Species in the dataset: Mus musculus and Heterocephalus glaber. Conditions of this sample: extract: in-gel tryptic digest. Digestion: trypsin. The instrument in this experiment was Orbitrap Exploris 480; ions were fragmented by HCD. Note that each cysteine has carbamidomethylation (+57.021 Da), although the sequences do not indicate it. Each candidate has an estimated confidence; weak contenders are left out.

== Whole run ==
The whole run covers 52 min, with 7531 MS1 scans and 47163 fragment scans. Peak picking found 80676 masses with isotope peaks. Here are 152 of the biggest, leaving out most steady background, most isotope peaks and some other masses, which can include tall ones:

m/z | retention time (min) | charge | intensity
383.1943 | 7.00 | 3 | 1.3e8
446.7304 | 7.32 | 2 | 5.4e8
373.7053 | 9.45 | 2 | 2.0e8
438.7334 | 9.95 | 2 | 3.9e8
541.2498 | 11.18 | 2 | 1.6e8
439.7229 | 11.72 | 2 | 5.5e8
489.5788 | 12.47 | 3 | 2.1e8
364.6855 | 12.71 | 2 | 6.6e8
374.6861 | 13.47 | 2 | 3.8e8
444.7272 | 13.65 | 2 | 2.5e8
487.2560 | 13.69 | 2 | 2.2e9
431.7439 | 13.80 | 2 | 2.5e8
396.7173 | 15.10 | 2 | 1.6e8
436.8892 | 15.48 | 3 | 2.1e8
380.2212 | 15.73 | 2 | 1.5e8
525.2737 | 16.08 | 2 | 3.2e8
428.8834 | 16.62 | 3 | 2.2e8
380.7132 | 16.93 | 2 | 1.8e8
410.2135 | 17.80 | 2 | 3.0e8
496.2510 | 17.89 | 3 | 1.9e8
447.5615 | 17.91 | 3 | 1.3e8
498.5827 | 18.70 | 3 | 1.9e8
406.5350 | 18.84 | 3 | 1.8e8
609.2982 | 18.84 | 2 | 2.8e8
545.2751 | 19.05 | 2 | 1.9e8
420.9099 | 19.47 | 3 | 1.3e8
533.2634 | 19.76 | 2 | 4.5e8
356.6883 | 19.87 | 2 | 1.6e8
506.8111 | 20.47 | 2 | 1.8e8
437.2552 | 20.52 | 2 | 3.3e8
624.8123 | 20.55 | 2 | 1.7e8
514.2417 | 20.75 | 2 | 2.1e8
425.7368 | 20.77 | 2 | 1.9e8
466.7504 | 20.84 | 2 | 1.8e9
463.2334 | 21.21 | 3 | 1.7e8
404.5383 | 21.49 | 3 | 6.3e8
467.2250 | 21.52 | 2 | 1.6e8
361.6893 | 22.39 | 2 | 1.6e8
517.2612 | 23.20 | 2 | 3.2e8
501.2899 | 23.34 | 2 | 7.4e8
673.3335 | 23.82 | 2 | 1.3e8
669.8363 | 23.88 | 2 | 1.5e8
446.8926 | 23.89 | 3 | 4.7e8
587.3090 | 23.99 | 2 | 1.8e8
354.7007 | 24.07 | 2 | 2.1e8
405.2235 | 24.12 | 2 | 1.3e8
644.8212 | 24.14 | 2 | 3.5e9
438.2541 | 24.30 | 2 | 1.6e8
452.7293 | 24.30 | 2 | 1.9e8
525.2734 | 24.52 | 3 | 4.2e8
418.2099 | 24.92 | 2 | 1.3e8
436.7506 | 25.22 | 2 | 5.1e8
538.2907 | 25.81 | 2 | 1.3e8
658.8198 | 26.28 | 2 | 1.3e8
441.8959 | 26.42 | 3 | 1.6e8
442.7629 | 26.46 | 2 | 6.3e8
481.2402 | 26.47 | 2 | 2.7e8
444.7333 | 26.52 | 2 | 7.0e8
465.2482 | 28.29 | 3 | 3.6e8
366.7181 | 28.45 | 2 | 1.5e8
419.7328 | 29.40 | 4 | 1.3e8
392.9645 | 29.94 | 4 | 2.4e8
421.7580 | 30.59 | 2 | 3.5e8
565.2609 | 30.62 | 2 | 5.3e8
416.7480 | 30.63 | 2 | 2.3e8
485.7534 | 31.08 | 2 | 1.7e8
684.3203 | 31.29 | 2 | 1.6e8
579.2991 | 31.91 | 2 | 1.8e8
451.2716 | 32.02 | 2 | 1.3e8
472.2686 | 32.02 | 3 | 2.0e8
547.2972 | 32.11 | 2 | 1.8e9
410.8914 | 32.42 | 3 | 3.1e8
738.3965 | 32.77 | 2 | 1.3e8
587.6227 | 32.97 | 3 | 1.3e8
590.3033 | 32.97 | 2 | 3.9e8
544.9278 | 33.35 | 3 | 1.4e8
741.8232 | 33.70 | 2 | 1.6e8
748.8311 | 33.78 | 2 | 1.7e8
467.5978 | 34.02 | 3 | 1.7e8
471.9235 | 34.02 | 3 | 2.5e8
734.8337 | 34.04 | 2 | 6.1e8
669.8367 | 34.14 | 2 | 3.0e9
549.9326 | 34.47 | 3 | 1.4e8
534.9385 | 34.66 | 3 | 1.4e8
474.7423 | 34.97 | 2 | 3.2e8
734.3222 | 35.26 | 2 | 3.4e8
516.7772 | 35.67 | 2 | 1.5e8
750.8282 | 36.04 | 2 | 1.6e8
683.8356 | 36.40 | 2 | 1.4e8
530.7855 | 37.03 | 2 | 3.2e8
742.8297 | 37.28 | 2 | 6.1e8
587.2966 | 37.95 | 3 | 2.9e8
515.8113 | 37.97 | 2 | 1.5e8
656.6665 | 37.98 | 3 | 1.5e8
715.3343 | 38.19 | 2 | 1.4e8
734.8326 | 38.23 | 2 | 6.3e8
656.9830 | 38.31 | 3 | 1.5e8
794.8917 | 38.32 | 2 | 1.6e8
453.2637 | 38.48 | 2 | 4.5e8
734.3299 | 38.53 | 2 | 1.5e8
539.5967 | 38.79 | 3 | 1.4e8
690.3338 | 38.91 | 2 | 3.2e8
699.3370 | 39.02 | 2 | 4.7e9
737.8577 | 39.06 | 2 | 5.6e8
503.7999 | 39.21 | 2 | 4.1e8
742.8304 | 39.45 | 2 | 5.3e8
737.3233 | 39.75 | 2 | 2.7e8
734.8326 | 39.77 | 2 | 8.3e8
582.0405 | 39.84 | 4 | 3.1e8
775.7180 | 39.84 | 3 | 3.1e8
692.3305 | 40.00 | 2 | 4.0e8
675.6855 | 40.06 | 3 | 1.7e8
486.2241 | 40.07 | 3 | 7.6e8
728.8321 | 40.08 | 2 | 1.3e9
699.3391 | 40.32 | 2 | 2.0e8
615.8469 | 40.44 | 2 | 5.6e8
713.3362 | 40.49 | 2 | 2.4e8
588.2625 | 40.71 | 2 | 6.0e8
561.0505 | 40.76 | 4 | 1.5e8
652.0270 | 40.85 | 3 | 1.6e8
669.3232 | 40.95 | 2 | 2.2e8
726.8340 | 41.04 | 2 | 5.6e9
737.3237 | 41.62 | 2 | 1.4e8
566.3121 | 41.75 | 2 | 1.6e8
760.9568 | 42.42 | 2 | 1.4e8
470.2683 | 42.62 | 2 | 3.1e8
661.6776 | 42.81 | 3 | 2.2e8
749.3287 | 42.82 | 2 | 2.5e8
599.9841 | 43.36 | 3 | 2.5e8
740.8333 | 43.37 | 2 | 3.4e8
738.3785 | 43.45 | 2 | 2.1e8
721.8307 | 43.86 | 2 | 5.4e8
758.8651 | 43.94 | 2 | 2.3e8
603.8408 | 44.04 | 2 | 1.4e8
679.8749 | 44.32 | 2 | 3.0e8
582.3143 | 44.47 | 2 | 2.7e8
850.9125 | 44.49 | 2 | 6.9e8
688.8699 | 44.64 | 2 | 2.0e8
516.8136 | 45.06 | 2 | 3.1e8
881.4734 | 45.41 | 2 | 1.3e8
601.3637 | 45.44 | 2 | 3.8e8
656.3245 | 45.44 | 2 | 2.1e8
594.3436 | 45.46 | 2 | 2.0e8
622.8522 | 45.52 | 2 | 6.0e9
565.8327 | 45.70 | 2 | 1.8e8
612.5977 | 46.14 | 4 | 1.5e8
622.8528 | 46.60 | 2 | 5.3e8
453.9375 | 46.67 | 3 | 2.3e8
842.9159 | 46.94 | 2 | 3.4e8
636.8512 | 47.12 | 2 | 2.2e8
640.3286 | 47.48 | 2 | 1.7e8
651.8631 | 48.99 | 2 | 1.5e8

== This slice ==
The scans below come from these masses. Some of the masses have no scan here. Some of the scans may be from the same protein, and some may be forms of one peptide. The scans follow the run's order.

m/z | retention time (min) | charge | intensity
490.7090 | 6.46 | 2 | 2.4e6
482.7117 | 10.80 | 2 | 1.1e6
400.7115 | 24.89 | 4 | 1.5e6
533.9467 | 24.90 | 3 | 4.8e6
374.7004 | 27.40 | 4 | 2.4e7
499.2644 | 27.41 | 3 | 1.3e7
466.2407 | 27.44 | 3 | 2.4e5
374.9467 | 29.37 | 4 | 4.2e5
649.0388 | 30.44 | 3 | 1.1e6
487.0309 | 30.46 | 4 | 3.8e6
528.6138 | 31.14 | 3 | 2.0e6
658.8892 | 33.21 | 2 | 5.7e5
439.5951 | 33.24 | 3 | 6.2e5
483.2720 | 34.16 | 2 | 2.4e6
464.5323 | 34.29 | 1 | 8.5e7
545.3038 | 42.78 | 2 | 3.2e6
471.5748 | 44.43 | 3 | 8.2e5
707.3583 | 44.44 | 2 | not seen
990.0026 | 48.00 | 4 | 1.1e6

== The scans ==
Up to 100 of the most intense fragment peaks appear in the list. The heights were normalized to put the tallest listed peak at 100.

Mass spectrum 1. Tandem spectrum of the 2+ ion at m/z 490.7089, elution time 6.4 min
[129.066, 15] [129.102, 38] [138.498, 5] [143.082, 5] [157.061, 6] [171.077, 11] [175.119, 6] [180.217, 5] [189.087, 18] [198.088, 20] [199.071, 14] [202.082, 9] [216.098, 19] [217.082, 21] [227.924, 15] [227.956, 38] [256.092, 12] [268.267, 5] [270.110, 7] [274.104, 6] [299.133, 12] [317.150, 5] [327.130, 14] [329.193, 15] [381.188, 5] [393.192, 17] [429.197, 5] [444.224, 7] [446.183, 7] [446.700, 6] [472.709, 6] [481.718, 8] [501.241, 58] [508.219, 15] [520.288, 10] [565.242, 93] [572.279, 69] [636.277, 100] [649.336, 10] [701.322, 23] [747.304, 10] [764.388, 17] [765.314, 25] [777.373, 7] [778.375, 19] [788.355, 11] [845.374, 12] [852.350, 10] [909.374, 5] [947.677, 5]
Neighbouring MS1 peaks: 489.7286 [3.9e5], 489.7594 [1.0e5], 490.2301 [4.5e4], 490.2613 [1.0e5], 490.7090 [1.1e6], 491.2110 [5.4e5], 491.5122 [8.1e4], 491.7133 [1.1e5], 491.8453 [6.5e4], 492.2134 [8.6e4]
Fragment assignments: y1 +R (175.12), y3 +M(ox)A (393.19), y4 +D (508.22), y5 +G (565.24), y6 +A (636.28), y7 +E (765.31), y8 +S (852.35), y9 +G (909.37), b2 +AG (129.07), b3 +S (216.10), y3-CH4SO (329.19), y4-CH4SO (444.22), y5-CH4SO (501.24), y6-CH4SO (572.28), y7-CH4SO (701.32), y7-H2O (747.30), y8-CH4SO (788.36), y9-CH4SO (845.37), y9-H2O++ (446.18), b3-H2O (198.09), b4-H2O (327.13), int SE-CO (189.09), int SE-H2O (199.07), int SE (217.08), int GSE-H2O (256.09), int GSE (274.10)
Putative peptide: AGSEAGDM(ox)AR (confidence 99%)
Source protein: Adenylate kinase 4, mitochondrial (Ak4, A0AAX6P1G5, Heterocephalus glaber)

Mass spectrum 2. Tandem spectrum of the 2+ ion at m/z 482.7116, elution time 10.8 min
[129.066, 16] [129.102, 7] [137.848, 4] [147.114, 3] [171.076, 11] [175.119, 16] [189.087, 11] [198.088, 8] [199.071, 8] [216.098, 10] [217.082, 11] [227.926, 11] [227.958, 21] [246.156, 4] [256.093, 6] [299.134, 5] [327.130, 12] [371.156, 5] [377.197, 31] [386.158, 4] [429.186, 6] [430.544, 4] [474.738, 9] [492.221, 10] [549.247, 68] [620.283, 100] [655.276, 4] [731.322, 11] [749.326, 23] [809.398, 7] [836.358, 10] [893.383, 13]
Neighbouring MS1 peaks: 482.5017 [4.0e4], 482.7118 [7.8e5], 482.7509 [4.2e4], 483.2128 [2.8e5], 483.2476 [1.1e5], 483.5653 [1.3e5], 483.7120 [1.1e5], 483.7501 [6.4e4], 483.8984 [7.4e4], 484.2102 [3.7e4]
Against scan 1, this peptide measures about 15.99 Da lighter. Recurring here: that scan's b2, b3 and y1. Shifted by that mass: scan 1's y3 to 377.20, y4 to 492.22, y5 to 549.25, y6 to 620.28, y7 to 749.33.
Fragment assignments: y1 +R (175.12), y2 +A (246.16), y3 +M (377.20), y4 +D (492.22), y5 +G (549.25), y6 +A (620.28), y7 +E (749.33), y8 +S (836.36), y9 +G (893.38), b2 +AG (129.07), b3 +S (216.10), y7-H2O (731.32), b3-H2O (198.09), b4-H2O (327.13), int SE-CO (189.09), int SE-H2O (199.07), int SE (217.08)
Putative peptide: AGSEAGDMAR (confidence 99%)
Source protein: Adenylate kinase 4, mitochondrial (Ak4, A0AAX6P1G5, Heterocephalus glaber)

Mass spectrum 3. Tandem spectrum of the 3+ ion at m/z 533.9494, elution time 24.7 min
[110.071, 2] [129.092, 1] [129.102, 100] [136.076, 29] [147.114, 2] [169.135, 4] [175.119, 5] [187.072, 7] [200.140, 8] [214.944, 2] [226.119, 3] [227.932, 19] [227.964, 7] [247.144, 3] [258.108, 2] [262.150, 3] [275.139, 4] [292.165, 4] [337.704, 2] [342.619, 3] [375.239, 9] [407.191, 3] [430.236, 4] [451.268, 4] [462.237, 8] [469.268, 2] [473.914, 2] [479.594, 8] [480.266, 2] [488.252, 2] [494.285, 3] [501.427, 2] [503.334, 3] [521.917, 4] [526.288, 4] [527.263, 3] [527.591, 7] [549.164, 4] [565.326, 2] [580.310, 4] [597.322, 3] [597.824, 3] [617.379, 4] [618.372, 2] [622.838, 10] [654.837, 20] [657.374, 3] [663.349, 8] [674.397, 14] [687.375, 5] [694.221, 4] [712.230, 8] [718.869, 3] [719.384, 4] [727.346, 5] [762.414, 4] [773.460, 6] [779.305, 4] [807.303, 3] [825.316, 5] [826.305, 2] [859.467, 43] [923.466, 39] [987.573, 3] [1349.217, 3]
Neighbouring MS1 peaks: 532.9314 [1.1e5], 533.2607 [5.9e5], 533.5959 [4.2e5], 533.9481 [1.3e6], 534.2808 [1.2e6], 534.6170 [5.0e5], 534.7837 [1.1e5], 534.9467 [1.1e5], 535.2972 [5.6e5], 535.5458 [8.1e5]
Fragment assignments: y1 +R (175.12), y3 +LY (451.27), y4 +E (580.31), y5 +M(ox) (727.35), y7 +PV (923.47), y7++ (462.24), y8++ +K (526.29), y10++ +AA (597.32), y11++ +D (654.84), y12+++ +K (479.59), b2 +YK (292.17), b3 +D (407.19), b5++ +AA (275.14), y5-CH4SO (663.35), y6-CH4SO (762.41), y7-CH4SO (859.47), y7-CH4SO++ (430.24), y8-CH4SO++ (494.29), y10-CH4SO++ (565.33), y11-CH4SO++ (622.84), int DAA (258.11), imm(Y) (136.08), y10++ isotope (597.82)
Putative peptide: YKDAAKPVM(ox)ELYR (confidence 90%)
Source protein: Adenylate kinase 4, mitochondrial (Ak4, A0AAX6P1G5, Heterocephalus glaber)

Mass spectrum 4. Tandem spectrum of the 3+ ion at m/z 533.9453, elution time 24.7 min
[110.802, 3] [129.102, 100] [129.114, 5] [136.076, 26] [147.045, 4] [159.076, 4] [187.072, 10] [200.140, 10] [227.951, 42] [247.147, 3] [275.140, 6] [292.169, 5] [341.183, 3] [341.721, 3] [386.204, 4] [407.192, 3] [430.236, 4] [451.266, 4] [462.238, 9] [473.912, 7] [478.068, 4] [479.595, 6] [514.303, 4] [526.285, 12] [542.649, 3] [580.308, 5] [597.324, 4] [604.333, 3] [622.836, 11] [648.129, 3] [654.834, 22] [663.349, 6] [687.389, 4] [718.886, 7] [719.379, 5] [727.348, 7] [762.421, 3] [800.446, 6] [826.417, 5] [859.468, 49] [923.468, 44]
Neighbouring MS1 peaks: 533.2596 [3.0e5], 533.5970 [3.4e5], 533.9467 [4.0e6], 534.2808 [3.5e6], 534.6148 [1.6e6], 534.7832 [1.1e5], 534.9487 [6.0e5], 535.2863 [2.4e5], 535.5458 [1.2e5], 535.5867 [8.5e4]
The same precursor as scan 3 and at about the same time. Recurring here: scan 3's y4, y5, y7, y7++, y8++, y10++, y11++ and y12+++.
Fragment assignments: y3 +LYR (451.27), y4 +E (580.31), y5 +M(ox) (727.35), y6 +V (826.42), y7 +P (923.47), y7++ (462.24), y8++ +K (526.29), y10++ +AA (597.32), y11++ +D (654.83), y12++ +K (718.89), y12+++ (479.60), b2 +YK (292.17), b3 +D (407.19), b5++ +AA (275.14), y5-CH4SO (663.35), y6-CH4SO (762.42), y7-CH4SO (859.47), y7-CH4SO++ (430.24), y11-CH4SO++ (622.84), int KDAA (386.20), imm(R) (129.11), imm(Y) (136.08)
Putative peptide: YKDAAKPVM(ox)ELYR (confidence 99%)
Source protein: Adenylate kinase 4, mitochondrial (Ak4, A0AAX6P1G5, Heterocephalus glaber)

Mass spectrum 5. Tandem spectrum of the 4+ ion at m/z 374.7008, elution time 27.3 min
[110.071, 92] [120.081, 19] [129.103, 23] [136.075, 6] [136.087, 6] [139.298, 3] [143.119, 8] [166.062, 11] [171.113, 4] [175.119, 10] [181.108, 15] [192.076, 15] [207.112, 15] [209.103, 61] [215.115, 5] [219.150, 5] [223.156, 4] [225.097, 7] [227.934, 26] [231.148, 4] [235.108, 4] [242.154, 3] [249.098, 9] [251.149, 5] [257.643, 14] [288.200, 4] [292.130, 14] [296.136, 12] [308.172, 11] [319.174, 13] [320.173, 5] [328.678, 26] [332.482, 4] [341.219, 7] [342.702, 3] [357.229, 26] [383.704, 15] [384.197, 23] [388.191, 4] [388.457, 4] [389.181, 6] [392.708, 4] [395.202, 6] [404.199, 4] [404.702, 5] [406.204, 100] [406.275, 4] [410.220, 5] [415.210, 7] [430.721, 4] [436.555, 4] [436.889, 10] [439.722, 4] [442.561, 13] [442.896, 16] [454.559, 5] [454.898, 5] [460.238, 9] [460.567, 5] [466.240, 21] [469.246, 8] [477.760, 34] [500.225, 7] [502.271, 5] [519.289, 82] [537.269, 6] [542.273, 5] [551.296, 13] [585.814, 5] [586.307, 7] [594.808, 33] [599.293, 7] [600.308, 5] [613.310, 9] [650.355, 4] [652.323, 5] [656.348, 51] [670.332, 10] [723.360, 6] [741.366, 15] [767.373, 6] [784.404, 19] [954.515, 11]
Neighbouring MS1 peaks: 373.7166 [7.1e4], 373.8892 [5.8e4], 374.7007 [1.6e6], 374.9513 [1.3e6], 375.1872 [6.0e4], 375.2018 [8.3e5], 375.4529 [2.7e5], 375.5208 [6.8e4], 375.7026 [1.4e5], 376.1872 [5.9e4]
Fragment assignments: y1 +R (175.12), y3 +SG (319.17), y4 +S (406.20), y5 +L (519.29), y6 +H (656.35), y6++ (328.68), y7 +Q (784.40), y7++ (392.71), y9 +GL (954.52), y9++ (477.76), y10++ +F (551.30), y11++ +S (594.81), y12+++ +H (442.56), y13+++ +A (466.24), b2 +VA (171.11), b3 +H (308.17), b4 +S (395.20), b5 +F (542.27), b6 +G (599.29), y2-NH3 (215.12), y4-H2O (388.19), y4-NH3 (389.18), y7-NH3 (767.37), y7-H2O++ (383.70), y7-NH3++ (384.20), y9-NH3++ (469.25), y11-H2O++ (585.81), b13-H2O++ (652.32), a2 (143.12), int AH-CO (181.11), int SF-CO (207.11), int AH (209.10), int HL-CO (223.16), int HS (225.10), int SF (235.11), int HL (251.15), int SFG (292.13), int AHS (296.14), imm(H) (110.07), imm(F) (120.08), y12+++ isotope (442.90)
Putative peptide: VAHSFGLQHLSSGR (confidence 99%)
Source protein: Adenylate kinase 4, mitochondrial (Ak4, A0AAX6P1G5, Heterocephalus glaber)

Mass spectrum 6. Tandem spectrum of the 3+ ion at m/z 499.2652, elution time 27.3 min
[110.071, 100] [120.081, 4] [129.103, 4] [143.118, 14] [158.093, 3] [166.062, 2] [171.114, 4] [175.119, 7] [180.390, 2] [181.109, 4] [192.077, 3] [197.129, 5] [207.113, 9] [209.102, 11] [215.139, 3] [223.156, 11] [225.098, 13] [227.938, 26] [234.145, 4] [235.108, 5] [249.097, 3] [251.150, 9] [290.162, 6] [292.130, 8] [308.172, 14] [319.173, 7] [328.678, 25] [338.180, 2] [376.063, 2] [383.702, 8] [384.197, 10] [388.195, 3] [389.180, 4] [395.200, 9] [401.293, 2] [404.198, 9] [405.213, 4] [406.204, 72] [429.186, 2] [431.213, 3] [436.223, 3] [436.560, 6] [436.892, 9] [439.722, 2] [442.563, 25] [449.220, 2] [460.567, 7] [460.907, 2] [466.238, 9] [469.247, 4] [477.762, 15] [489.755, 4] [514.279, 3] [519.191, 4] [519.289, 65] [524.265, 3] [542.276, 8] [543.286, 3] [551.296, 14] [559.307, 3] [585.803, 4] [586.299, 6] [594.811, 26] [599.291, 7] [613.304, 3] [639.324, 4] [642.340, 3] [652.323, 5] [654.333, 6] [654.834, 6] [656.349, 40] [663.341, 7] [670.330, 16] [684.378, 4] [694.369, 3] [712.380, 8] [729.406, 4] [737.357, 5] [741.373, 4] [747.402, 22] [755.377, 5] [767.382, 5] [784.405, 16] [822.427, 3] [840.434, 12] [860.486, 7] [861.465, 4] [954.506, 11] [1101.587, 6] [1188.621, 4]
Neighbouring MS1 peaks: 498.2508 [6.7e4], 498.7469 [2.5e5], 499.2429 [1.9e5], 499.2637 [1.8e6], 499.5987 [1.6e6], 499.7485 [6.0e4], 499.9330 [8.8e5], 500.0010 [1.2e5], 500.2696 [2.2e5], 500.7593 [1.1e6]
The same neutral mass as scan 5, in a different charge state and at about the same time. Shared peaks include scan 5's y6, y6++, y7, y9, y9++, y10++, y11++ and y12+++.
Fragment assignments: y1 +R (175.12), y3 +SG (319.17), y4 +S (406.20), y5 +L (519.29), y6 +H (656.35), y6++ (328.68), y7 +Q (784.41), y9 +GL (954.51), y9++ (477.76), y10 +F (1101.59), y10++ (551.30), y11 +S (1188.62), y11++ (594.81), y12++ +H (663.34), y12+++ (442.56), b2 +VA (171.11), b3 +H (308.17), b4 +S (395.20), b5 +F (542.28), b6 +G (599.29), b7 +L (712.38), b8 +Q (840.43), y1-NH3 (158.09), y4-H2O (388.20), y4-NH3 (389.18), y6-NH3 (639.32), y7-NH3 (767.38), y7-H2O++ (383.70), y7-NH3++ (384.20), y9-NH3++ (469.25), y11-H2O++ (585.80), y11-NH3++ (586.30), y12-H2O++ (654.33), y12-NH3++ (654.83), b3-H2O (290.16), b5-H2O (524.27), b7-H2O (694.37), b8-H2O (822.43), a2 (143.12), a5 (514.28), int AH-CO (181.11), int SF-CO (207.11), int AH (209.10), int HL-CO (223.16), int HS (225.10), int SF (235.11), int HL (251.15), int SFG (292.13), int SFGL (405.21), int HSFG (429.19), imm(H) (110.07), imm(F) (120.08)
Putative peptide: VAHSFGLQHLSSGR (confidence 99%)
Source protein: Adenylate kinase 4, mitochondrial (Ak4, A0AAX6P1G5, Heterocephalus glaber)

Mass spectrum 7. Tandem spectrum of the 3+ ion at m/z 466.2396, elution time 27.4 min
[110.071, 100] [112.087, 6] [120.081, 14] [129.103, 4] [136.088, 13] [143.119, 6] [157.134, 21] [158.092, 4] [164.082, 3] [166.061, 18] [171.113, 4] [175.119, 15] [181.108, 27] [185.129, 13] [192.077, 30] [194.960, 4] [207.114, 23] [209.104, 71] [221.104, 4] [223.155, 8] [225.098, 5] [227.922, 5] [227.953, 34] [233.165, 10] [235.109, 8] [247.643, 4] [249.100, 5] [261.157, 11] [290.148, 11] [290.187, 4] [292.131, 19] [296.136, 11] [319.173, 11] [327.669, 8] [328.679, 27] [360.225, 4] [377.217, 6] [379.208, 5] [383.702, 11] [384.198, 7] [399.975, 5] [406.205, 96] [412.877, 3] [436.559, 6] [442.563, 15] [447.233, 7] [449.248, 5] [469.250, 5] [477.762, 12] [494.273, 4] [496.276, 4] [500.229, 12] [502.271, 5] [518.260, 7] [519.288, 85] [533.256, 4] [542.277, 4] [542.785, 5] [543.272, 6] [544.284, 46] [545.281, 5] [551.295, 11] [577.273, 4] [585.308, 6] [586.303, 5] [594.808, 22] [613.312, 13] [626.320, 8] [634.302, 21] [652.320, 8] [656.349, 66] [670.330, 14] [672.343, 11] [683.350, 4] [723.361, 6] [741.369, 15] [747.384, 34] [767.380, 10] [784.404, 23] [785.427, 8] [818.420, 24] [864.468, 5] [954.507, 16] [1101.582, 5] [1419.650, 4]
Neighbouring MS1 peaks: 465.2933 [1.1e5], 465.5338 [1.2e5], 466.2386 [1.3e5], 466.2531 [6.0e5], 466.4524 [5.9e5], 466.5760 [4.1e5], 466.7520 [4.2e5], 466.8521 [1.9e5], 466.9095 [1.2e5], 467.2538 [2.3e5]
Against scan 6, the neutral mass is about 99.08 Da lighter. The two peak together, so the shorter may have broken off the longer in the ion source. Shared peaks include that scan's y6++, y7, y9, y9++, y10, y10++, y11++ and y12+++. Shifted by that mass: scan 6's b7 to 613.31 (b6 here), b8 to 741.37 (b7 here).
Fragment assignments: y1 +R (175.12), y3 +SG (319.17), y4 +S (406.21), y5 +L (519.29), y6 +H (656.35), y6++ (328.68), y7 +Q (784.40), y8++ +L (449.25), y9 +G (954.51), y9++ (477.76), y10 +F (1101.58), y10++ (551.30), y11++ +S (594.81), y12+++ +H (442.56), b2 +AH (209.10), b3 +S (296.14), b5 +FG (500.23), b6 +L (613.31), b7 +Q (741.37), y1-NH3 (158.09), y7-NH3 (767.38), y7-H2O++ (383.70), y7-NH3++ (384.20), y9-NH3++ (469.25), y10-NH3++ (542.79), y11-NH3++ (586.30), b7-H2O (723.36), a2 (181.11), int GL-CO (143.12), int GL (171.11), int SF-CO (207.11), int HS (225.10), int SF (235.11), int SFG (292.13), int LQH (379.21), imm(H) (110.07), imm(R-NH3) (112.09), imm(F) (120.08)
Putative peptide: AHSFGLQHLSSGR (confidence 99%)
Source protein: Adenylate kinase 4, mitochondrial (Ak4, A0AAX6P1G5, Heterocephalus glaber)

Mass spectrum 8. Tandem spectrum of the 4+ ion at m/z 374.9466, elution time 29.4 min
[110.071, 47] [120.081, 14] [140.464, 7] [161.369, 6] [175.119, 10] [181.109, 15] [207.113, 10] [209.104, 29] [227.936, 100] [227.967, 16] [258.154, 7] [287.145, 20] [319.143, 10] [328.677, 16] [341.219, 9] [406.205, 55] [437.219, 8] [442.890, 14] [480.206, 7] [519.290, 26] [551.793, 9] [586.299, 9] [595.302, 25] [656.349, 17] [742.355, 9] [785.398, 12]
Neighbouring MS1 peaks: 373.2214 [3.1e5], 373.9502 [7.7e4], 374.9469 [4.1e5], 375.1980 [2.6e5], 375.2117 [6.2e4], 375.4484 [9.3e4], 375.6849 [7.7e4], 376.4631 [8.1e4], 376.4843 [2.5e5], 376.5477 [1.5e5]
Relative to scan 5, this peptide measures about 0.98 Da heavier. Recurring here: that scan's y1, y4, y5, y6 and y6++. Moved by the same mass, divided by the ion's charge: that scan's y7 to 785.40, y10++ to 551.79, y11++ to 595.30, y12+++ to 442.89.
Fragment assignments: y1 +R (175.12), y4 +SSG (406.21), y5 +L (519.29), y6 +H (656.35), y6++ (328.68), y7 +Q(deam) (785.40), y10++ +FGL (551.79), y11++ +S (595.30), y12+++ +H (442.89), y11-H2O++ (586.30), int AH-CO (181.11), int AH (209.10), imm(H) (110.07), imm(F) (120.08)
Putative peptide: VAHSFGLQ(deam)HLSSGR (confidence 95%)
Source protein: Adenylate kinase 4, mitochondrial (Ak4, A0AAX6P1G5, Heterocephalus glaber)

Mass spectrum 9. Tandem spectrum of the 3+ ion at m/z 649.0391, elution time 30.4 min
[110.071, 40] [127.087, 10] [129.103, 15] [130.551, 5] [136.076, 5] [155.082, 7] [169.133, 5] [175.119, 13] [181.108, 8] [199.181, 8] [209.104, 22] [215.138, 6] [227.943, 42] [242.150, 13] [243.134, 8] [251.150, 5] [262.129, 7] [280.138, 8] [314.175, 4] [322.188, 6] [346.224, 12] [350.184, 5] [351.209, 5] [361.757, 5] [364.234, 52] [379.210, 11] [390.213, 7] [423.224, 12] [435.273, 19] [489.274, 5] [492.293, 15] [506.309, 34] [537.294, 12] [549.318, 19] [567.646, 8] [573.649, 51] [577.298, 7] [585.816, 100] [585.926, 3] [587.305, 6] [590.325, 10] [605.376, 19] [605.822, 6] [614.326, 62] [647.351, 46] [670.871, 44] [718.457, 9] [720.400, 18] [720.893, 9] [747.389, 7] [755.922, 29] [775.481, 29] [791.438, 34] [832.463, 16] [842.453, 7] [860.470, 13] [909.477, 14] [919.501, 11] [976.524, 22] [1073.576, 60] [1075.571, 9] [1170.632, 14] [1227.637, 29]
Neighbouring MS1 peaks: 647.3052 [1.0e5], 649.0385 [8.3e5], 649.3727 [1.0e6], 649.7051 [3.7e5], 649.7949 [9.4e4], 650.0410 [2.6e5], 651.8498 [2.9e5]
Fragment assignments: y1 +R (175.12), y3 +SQ (390.21), y4 +V (489.27), y5 +T (590.33), y6 +G (647.35), y8 +GK (832.46), y9 +S (919.50), y10 +G (976.52), y11 +P (1073.58), y11++ (537.29), y12 +P (1170.63), y12++ (585.82), y13 +G (1227.64), y13++ (614.33), y14++ +L (670.87), y15++ +V (720.40), y16++ +A (755.92), y17++ +A (791.44), y18+++ +H (573.65), b3 +LLH (364.23), b4 +A (435.27), b5 +A (506.31), b6 +V (605.38), b7 +L (718.46), b8 +G (775.48), y12-NH3++ (577.30), y13-NH3++ (605.82), b3-H2O (346.22), a2 (199.18), int GP-CO (127.09), int GP (155.08), int HA-CO (181.11), int HA (209.10), int AAV (242.15), int LH (251.15), int HAA (280.14), int LHA (322.19), int HAAV (379.21), imm(H) (110.07)
Putative peptide: LLHAAVLGPPGSGKGTVSQR (confidence 99%)
Source protein: Adenylate kinase 4, mitochondrial (Ak4, A0AAX6P1G5, Heterocephalus glaber)

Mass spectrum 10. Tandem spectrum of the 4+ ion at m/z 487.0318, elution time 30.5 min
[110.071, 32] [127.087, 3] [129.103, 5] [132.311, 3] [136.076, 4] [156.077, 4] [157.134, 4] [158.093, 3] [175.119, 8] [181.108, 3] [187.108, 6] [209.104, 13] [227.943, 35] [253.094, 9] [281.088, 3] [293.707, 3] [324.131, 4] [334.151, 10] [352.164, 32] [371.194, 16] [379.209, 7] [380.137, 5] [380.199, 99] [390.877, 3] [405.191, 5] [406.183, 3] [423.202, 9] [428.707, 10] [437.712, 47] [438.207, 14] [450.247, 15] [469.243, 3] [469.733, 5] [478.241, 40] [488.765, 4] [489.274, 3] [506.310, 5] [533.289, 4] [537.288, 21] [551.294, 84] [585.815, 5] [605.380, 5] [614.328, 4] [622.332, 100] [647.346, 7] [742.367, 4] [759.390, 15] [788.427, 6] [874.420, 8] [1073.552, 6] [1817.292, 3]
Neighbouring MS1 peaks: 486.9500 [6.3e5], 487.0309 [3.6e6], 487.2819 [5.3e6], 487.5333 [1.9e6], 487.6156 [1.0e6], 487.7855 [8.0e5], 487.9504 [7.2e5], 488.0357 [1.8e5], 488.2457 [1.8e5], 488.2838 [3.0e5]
Same neutral mass as scan 9, at another charge and at about the same time. Recurring here: scan 9's b6, y1, y4, y6, y11, y11++, y12++ and y13++.
Fragment assignments: y1 +R (175.12), y4 +VSQ (489.27), y6 +GT (647.35), y10++ (488.77), y11 +P (1073.55), y11++ (537.29), y12++ +P (585.82), y12+++ (390.88), y13++ +G (614.33), b5 (506.31), b6 +V (605.38), y1-NH3 (158.09), imm(H) (110.07)
Putative peptide: LLHAAVLGPPGSGKGTVSQR (confidence 90%)
Source protein: Adenylate kinase 4, mitochondrial (Ak4, A0AAX6P1G5, Heterocephalus glaber)

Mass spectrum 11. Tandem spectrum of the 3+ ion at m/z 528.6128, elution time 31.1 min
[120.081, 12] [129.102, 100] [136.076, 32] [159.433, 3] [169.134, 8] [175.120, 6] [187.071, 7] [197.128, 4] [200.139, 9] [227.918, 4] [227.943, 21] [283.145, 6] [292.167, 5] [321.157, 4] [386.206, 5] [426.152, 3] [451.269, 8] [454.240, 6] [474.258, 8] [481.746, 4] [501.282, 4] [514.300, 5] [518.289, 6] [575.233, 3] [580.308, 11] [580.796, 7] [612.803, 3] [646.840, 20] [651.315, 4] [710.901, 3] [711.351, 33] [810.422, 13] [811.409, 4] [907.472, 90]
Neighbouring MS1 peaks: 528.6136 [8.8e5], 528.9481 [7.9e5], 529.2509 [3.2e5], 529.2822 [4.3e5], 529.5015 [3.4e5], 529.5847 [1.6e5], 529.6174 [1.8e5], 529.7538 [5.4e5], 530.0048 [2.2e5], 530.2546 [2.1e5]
Relative to scan 4, this peptide measures about 16.00 Da lighter. Recurring here: scan 4's b2, y3 and y4. Moved by the same mass, divided by the ion's charge: that scan's y5 to 711.35, y6 to 810.42, y7 to 907.47, y7++ to 454.24, y8++ to 518.29.
Fragment assignments: y1 +R (175.12), y3 +LY (451.27), y4 +E (580.31), y5 +M (711.35), y6 +V (810.42), y7 +P (907.47), y7++ (454.24), y8++ +K (518.29), y11++ +DAA (646.84), y12+++ +K (474.26), b2 +YK (292.17), y2-NH3 (321.16), int PV-CO (169.13), int DA (187.07), int PV (197.13), int AK (200.14), int KDAA (386.21), imm(Y) (136.08)
Putative peptide: YKDAAKPVMELYR (confidence 99%)
Source protein: Adenylate kinase 4, mitochondrial (Ak4, A0AAX6P1G5, Heterocephalus glaber)

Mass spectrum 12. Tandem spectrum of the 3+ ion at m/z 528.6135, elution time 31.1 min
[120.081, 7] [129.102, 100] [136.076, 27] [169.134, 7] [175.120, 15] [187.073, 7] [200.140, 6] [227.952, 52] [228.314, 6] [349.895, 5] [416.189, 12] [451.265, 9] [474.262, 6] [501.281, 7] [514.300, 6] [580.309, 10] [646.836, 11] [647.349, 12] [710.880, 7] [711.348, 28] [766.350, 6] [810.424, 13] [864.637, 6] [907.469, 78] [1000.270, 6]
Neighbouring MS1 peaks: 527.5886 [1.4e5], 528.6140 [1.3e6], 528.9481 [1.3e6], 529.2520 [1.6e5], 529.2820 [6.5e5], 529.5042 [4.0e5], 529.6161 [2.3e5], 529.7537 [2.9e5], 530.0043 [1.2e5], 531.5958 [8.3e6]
Same precursor as scan 11 and at about the same time. Shared peaks include that scan's y1, y3, y4, y5, y6, y7, y11++ and y12+++.
Fragment assignments: y1 +R (175.12), y3 +LY (451.27), y4 +E (580.31), y5 +M (711.35), y6 +V (810.42), y7 +P (907.47), y11++ (646.84), y12++ +K (710.88), y12+++ (474.26), int DA (187.07), int AK (200.14), imm(Y) (136.08)
Putative peptide: YKDAAKPVMELYR (confidence 99%)
Source protein: Adenylate kinase 4, mitochondrial (Ak4, A0AAX6P1G5, Heterocephalus glaber)

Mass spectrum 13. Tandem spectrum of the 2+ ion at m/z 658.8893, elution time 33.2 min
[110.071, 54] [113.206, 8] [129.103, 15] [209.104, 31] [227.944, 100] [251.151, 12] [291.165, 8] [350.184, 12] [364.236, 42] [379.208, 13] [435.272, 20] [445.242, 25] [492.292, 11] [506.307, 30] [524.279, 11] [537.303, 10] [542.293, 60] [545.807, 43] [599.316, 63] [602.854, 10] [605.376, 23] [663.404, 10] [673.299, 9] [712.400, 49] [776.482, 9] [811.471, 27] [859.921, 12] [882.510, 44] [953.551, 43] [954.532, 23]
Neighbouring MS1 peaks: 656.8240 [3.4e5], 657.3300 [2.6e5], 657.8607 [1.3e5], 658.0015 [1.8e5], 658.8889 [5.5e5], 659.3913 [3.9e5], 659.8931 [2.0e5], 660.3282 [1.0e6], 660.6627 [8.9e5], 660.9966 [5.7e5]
Against scan 9, the neutral mass is about 628.33 Da lighter. The peaks in common include scan 9's b3, b4, b5 and b6. Shifted by that mass: scan 9's y9 to 291.17 (y3 here), y11 to 445.24 (y5 here), y12 to 542.29 (y6 here), y13 to 599.32 (y7 here).
Fragment assignments: y3 +SGK (291.17), y5 +PG (445.24), y6 +P (542.29), y7 +G (599.32), y8 +L (712.40), y9 +V (811.47), y10 +A (882.51), y11 +A (953.55), y12++ +H (545.81), b3 +LLH (364.24), b4 +A (435.27), b5 +A (506.31), b6 +V (605.38), y1-H2O (129.10), y6-H2O (524.28), int HA (209.10), int LH (251.15), int HAAV (379.21), imm(H) (110.07)
Putative peptide: LLHAAVLGPPGSGK (confidence 99%)
Source protein: Adenylate kinase 4, mitochondrial (Ak4, A0AAX6P1G5, Heterocephalus glaber)

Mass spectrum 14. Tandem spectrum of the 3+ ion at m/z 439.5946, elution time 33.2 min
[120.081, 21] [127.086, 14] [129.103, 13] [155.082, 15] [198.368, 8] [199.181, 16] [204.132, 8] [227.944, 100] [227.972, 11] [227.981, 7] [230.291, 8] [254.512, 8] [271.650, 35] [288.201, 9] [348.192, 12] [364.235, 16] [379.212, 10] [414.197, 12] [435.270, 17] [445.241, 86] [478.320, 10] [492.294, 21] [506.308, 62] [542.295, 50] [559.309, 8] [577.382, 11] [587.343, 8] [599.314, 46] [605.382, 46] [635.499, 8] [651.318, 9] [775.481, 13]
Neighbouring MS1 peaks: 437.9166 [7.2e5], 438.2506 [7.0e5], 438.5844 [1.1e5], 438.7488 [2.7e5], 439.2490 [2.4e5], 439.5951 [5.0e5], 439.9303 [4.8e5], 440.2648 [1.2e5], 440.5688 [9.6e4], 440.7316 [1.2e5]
Same neutral mass as scan 13, in a different charge state and at about the same time. Shared peaks include scan 13's b3, b4, b5, b6, y5, y6 and y7.
Fragment assignments: y2 +GK (204.13), y4 +GS (348.19), y5 +P (445.24), y6 +P (542.30), y6++ (271.65), y7 +G (599.31), b3 +LLH (364.24), b4 +A (435.27), b5 +A (506.31), b6 +V (605.38), b8 +LG (775.48), y1-H2O (129.10), a2 (199.18), a6 (577.38), int GP-CO (127.09), int GP (155.08)
Putative peptide: LLHAAVLGPPGSGK (confidence 99%)
Source protein: Adenylate kinase 4, mitochondrial (Ak4, A0AAX6P1G5, Heterocephalus glaber)

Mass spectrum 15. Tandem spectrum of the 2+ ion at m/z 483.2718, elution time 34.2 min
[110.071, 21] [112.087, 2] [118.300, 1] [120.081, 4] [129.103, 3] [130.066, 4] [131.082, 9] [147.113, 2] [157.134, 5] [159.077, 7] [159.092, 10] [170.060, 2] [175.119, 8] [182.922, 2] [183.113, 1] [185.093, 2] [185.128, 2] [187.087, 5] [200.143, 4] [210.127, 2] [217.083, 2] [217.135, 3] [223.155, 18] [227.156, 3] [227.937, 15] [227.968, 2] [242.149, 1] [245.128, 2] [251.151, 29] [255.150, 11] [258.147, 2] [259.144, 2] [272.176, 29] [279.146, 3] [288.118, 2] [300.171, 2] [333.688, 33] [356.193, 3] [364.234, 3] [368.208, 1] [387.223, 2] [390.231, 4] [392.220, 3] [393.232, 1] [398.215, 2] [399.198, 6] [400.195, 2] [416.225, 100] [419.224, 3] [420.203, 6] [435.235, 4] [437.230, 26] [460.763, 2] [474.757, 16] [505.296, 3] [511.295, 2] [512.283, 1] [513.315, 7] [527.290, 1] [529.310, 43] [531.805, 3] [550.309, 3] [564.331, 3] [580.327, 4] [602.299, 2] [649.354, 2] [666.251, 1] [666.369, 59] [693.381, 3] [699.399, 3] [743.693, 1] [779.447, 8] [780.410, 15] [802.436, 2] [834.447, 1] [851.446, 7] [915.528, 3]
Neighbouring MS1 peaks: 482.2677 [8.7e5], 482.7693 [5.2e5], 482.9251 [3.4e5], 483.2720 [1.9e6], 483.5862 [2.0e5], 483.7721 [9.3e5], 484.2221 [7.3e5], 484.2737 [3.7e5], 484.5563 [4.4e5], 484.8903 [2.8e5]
Fragment assignments: y1 +R (175.12), y4 +PSG (416.23), y5 +L (529.31), y6 +H (666.37), y6++ (333.69), y7 +I (779.45), y7++ (390.23), b2 +WI (300.17), b3 +H (437.23), b4 +L (550.31), y4-H2O (398.22), y4-NH3 (399.20), y5-H2O (511.30), y5-NH3 (512.28), b3-H2O (419.22), a2 (272.18), prec-NH3++ (474.76), int PS (185.09), int IH-CO (223.16), int IH (251.15), int IHL (364.23), int HLPS (435.24), imm(H) (110.07), imm(R-NH3) (112.09), imm(W) (159.09)
Putative peptide: WIHLPSGR (confidence 99%)
Source protein: Adenylate kinase 4, mitochondrial (Ak4, A0AAX6P1G5, Heterocephalus glaber)

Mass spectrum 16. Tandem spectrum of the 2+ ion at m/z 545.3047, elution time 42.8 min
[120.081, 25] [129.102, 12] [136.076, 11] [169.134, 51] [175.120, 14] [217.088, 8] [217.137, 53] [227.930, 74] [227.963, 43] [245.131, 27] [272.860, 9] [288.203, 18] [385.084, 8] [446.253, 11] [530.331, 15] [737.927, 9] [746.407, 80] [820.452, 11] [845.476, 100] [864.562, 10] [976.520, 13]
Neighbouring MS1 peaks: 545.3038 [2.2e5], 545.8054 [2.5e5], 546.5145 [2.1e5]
Fragment assignments: y1 +R (175.12), y2 +L (288.20), y4 +LE (530.33), y6 +SE (746.41), y7 +V (845.48), y8 +M (976.52), b2 +LM (245.13), a2 (217.14)
Putative peptide: LMVSELELR (confidence 99%)
Source protein: Adenylate kinase 4, mitochondrial (Ak4, A0AAX6P1G5, Heterocephalus glaber)

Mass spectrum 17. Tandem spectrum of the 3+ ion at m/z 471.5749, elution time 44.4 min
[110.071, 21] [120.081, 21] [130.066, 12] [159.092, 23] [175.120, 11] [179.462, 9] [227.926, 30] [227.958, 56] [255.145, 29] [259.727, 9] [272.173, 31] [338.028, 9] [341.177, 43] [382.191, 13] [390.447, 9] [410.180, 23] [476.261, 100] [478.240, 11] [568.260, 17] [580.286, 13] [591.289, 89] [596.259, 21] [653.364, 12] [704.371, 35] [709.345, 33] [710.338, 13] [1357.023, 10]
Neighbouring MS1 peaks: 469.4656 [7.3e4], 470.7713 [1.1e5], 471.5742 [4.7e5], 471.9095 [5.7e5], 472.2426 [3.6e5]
Fragment assignments: y1 +R (175.12), y2 +P (272.17), y4 +GF (476.26), y5 +D (591.29), y6 +L (704.37), b4 (410.18), b5 +W (596.26), b6 +L (709.35), y2-NH3 (255.15), a5 (568.26), imm(H) (110.07), imm(F) (120.08), imm(W) (159.09)
Putative peptide: SGQHWLLDGFPR (confidence 99%)
Source protein: Adenylate kinase 4, mitochondrial (Ak4, A0AAX6P1G5, Heterocephalus glaber)

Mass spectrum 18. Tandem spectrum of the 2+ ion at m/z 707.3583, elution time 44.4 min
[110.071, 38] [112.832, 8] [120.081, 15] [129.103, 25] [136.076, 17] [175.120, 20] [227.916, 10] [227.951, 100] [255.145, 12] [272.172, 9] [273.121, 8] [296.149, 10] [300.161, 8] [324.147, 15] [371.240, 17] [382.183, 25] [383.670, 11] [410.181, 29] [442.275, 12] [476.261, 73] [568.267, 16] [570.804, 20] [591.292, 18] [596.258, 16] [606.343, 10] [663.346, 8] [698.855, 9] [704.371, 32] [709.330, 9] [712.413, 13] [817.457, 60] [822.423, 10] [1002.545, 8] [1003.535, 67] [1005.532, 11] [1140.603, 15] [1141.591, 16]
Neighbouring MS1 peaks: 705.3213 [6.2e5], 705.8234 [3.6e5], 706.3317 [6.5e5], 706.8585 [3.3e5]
Fragment assignments: y1 +R (175.12), y2 +P (272.17), y4 +GF (476.26), y5 +D (591.29), y6 +L (704.37), y7 +L (817.46), y8 +W (1003.54), y9 +H (1140.60), y9++ (570.80), y11++ +GQ (663.35), b3 +SGQ (273.12), b4 +H (410.18), b5 +W (596.26), b6 +L (709.33), b7 +L (822.42), y2-NH3 (255.15), a4 (382.18), int HW-CO (296.15), int HW (324.15), imm(H) (110.07), imm(F) (120.08)
Putative peptide: SGQHWLLDGFPR selected as M+1 (confidence 99%)
Source protein: Adenylate kinase 4, mitochondrial (Ak4, A0AAX6P1G5, Heterocephalus glaber)

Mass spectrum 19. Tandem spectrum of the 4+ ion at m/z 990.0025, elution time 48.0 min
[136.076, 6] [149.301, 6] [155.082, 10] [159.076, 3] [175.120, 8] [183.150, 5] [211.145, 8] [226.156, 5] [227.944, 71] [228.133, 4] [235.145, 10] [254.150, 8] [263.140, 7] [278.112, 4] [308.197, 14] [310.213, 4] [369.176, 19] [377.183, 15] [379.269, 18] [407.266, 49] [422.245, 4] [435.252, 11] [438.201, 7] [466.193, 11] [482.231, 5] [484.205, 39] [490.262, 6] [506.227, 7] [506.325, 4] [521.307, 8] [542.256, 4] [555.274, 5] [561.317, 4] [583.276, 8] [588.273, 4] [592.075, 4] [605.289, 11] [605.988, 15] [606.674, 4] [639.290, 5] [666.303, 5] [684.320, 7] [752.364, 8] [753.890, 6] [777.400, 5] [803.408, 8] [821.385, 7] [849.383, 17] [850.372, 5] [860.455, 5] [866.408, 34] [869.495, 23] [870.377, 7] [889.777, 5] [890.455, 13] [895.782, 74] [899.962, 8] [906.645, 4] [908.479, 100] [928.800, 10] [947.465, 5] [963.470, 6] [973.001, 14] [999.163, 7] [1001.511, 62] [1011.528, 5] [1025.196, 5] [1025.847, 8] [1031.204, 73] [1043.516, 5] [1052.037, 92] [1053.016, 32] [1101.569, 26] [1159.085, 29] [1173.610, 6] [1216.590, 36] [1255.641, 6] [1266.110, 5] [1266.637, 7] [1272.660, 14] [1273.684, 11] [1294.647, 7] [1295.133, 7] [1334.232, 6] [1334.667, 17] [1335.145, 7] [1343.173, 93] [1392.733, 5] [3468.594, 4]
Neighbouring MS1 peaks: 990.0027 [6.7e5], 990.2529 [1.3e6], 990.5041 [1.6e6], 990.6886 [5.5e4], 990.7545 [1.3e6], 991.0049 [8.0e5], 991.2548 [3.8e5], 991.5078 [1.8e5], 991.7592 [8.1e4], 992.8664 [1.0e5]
Fragment assignments: y1 +R (175.12), y8 (869.50), y8++ (435.25), y14++ (803.41), y16++ +PL (908.48), y16+++ (605.99), y17++ +E (973.00), y18++ +G (1001.51), y19++ +T (1052.04), y20++ +V (1101.57), y21++ +D (1159.09), y22++ +D (1216.59), y24++ +GV (1294.65), y25++ +P (1343.17), y25+++ (895.78), y26+++ +V (928.80), y29+++ +PPL (1031.20), b2 +VY (263.14), b3 +N (377.18), b4 +L (490.26), b5 +D (605.29), b6 +F (752.36), b7 +N (866.41), b8 +P (963.47), b10 +PL (1173.61), b11 +V (1272.66), y16-NH3++ (899.96), y19-NH3++ (1043.52), y25-NH3++ (1334.67), b5-NH3 (588.27), b7-NH3 (849.38), b11-NH3 (1255.64), a2 (235.15), int PG (155.08), int TG (159.08), int PL-CO (183.15), int PL (211.15), int NL (228.13), int VPG (254.15), int YN (278.11), int PPL (308.20), int PLV (310.21), int PGVD (369.18), int PPLV (407.27), int NPPL (422.25), int PGVDD (484.21), int YNLD (506.23), int PGVDDV (583.28), imm(Y) (136.08)
Putative peptide: VYNLDFNPPLVPGVDDVTGEPLVQQEHDRPEAVAAR (confidence 99%)
Source protein: Adenylate kinase 4, mitochondrial (Ak4, A0AAX6P1G5, Heterocephalus glaber)

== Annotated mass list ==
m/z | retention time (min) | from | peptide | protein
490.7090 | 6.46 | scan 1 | AGSEAGDM(ox)AR | Ak4
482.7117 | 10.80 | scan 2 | AGSEAGDMAR | Ak4
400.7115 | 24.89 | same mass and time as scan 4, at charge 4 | YKDAAKPVM(ox)ELYR | Ak4
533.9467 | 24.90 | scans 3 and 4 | YKDAAKPVM(ox)ELYR | Ak4
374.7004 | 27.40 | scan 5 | VAHSFGLQHLSSGR | Ak4
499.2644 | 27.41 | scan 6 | VAHSFGLQHLSSGR | Ak4
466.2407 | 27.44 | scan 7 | AHSFGLQHLSSGR | Ak4
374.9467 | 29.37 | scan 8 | VAHSFGLQ(deam)HLSSGR | Ak4
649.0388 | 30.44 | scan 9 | LLHAAVLGPPGSGKGTVSQR | Ak4
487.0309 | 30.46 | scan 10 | LLHAAVLGPPGSGKGTVSQR | Ak4
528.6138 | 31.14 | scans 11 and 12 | YKDAAKPVMELYR | Ak4
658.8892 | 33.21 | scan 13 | LLHAAVLGPPGSGK | Ak4
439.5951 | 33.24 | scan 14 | LLHAAVLGPPGSGK | Ak4
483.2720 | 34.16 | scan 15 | WIHLPSGR | Ak4
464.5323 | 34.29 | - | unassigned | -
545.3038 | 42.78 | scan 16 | LMVSELELR | Ak4
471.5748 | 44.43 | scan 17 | SGQHWLLDGFPR | Ak4
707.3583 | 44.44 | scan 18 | SGQHWLLDGFPR selected as M+1 | Ak4
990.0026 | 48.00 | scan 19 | VYNLDFNPPLVPGVDDVTGEPLVQQEHDRPEAVAAR | Ak4

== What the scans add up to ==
- Scans 1, 2, 3, 4, 5, 6, 7, 8, 9, 10, 11, 12, 13, 14, 15, 16, 17, 18 and 19: 10 peptides of Adenylate kinase 4, mitochondrial (Ak4, A0AAX6P1G5, Heterocephalus glaber). These scans cover residues 5-38, 46-55, 72-92, 127-170 and 174-186 of its 223 residues.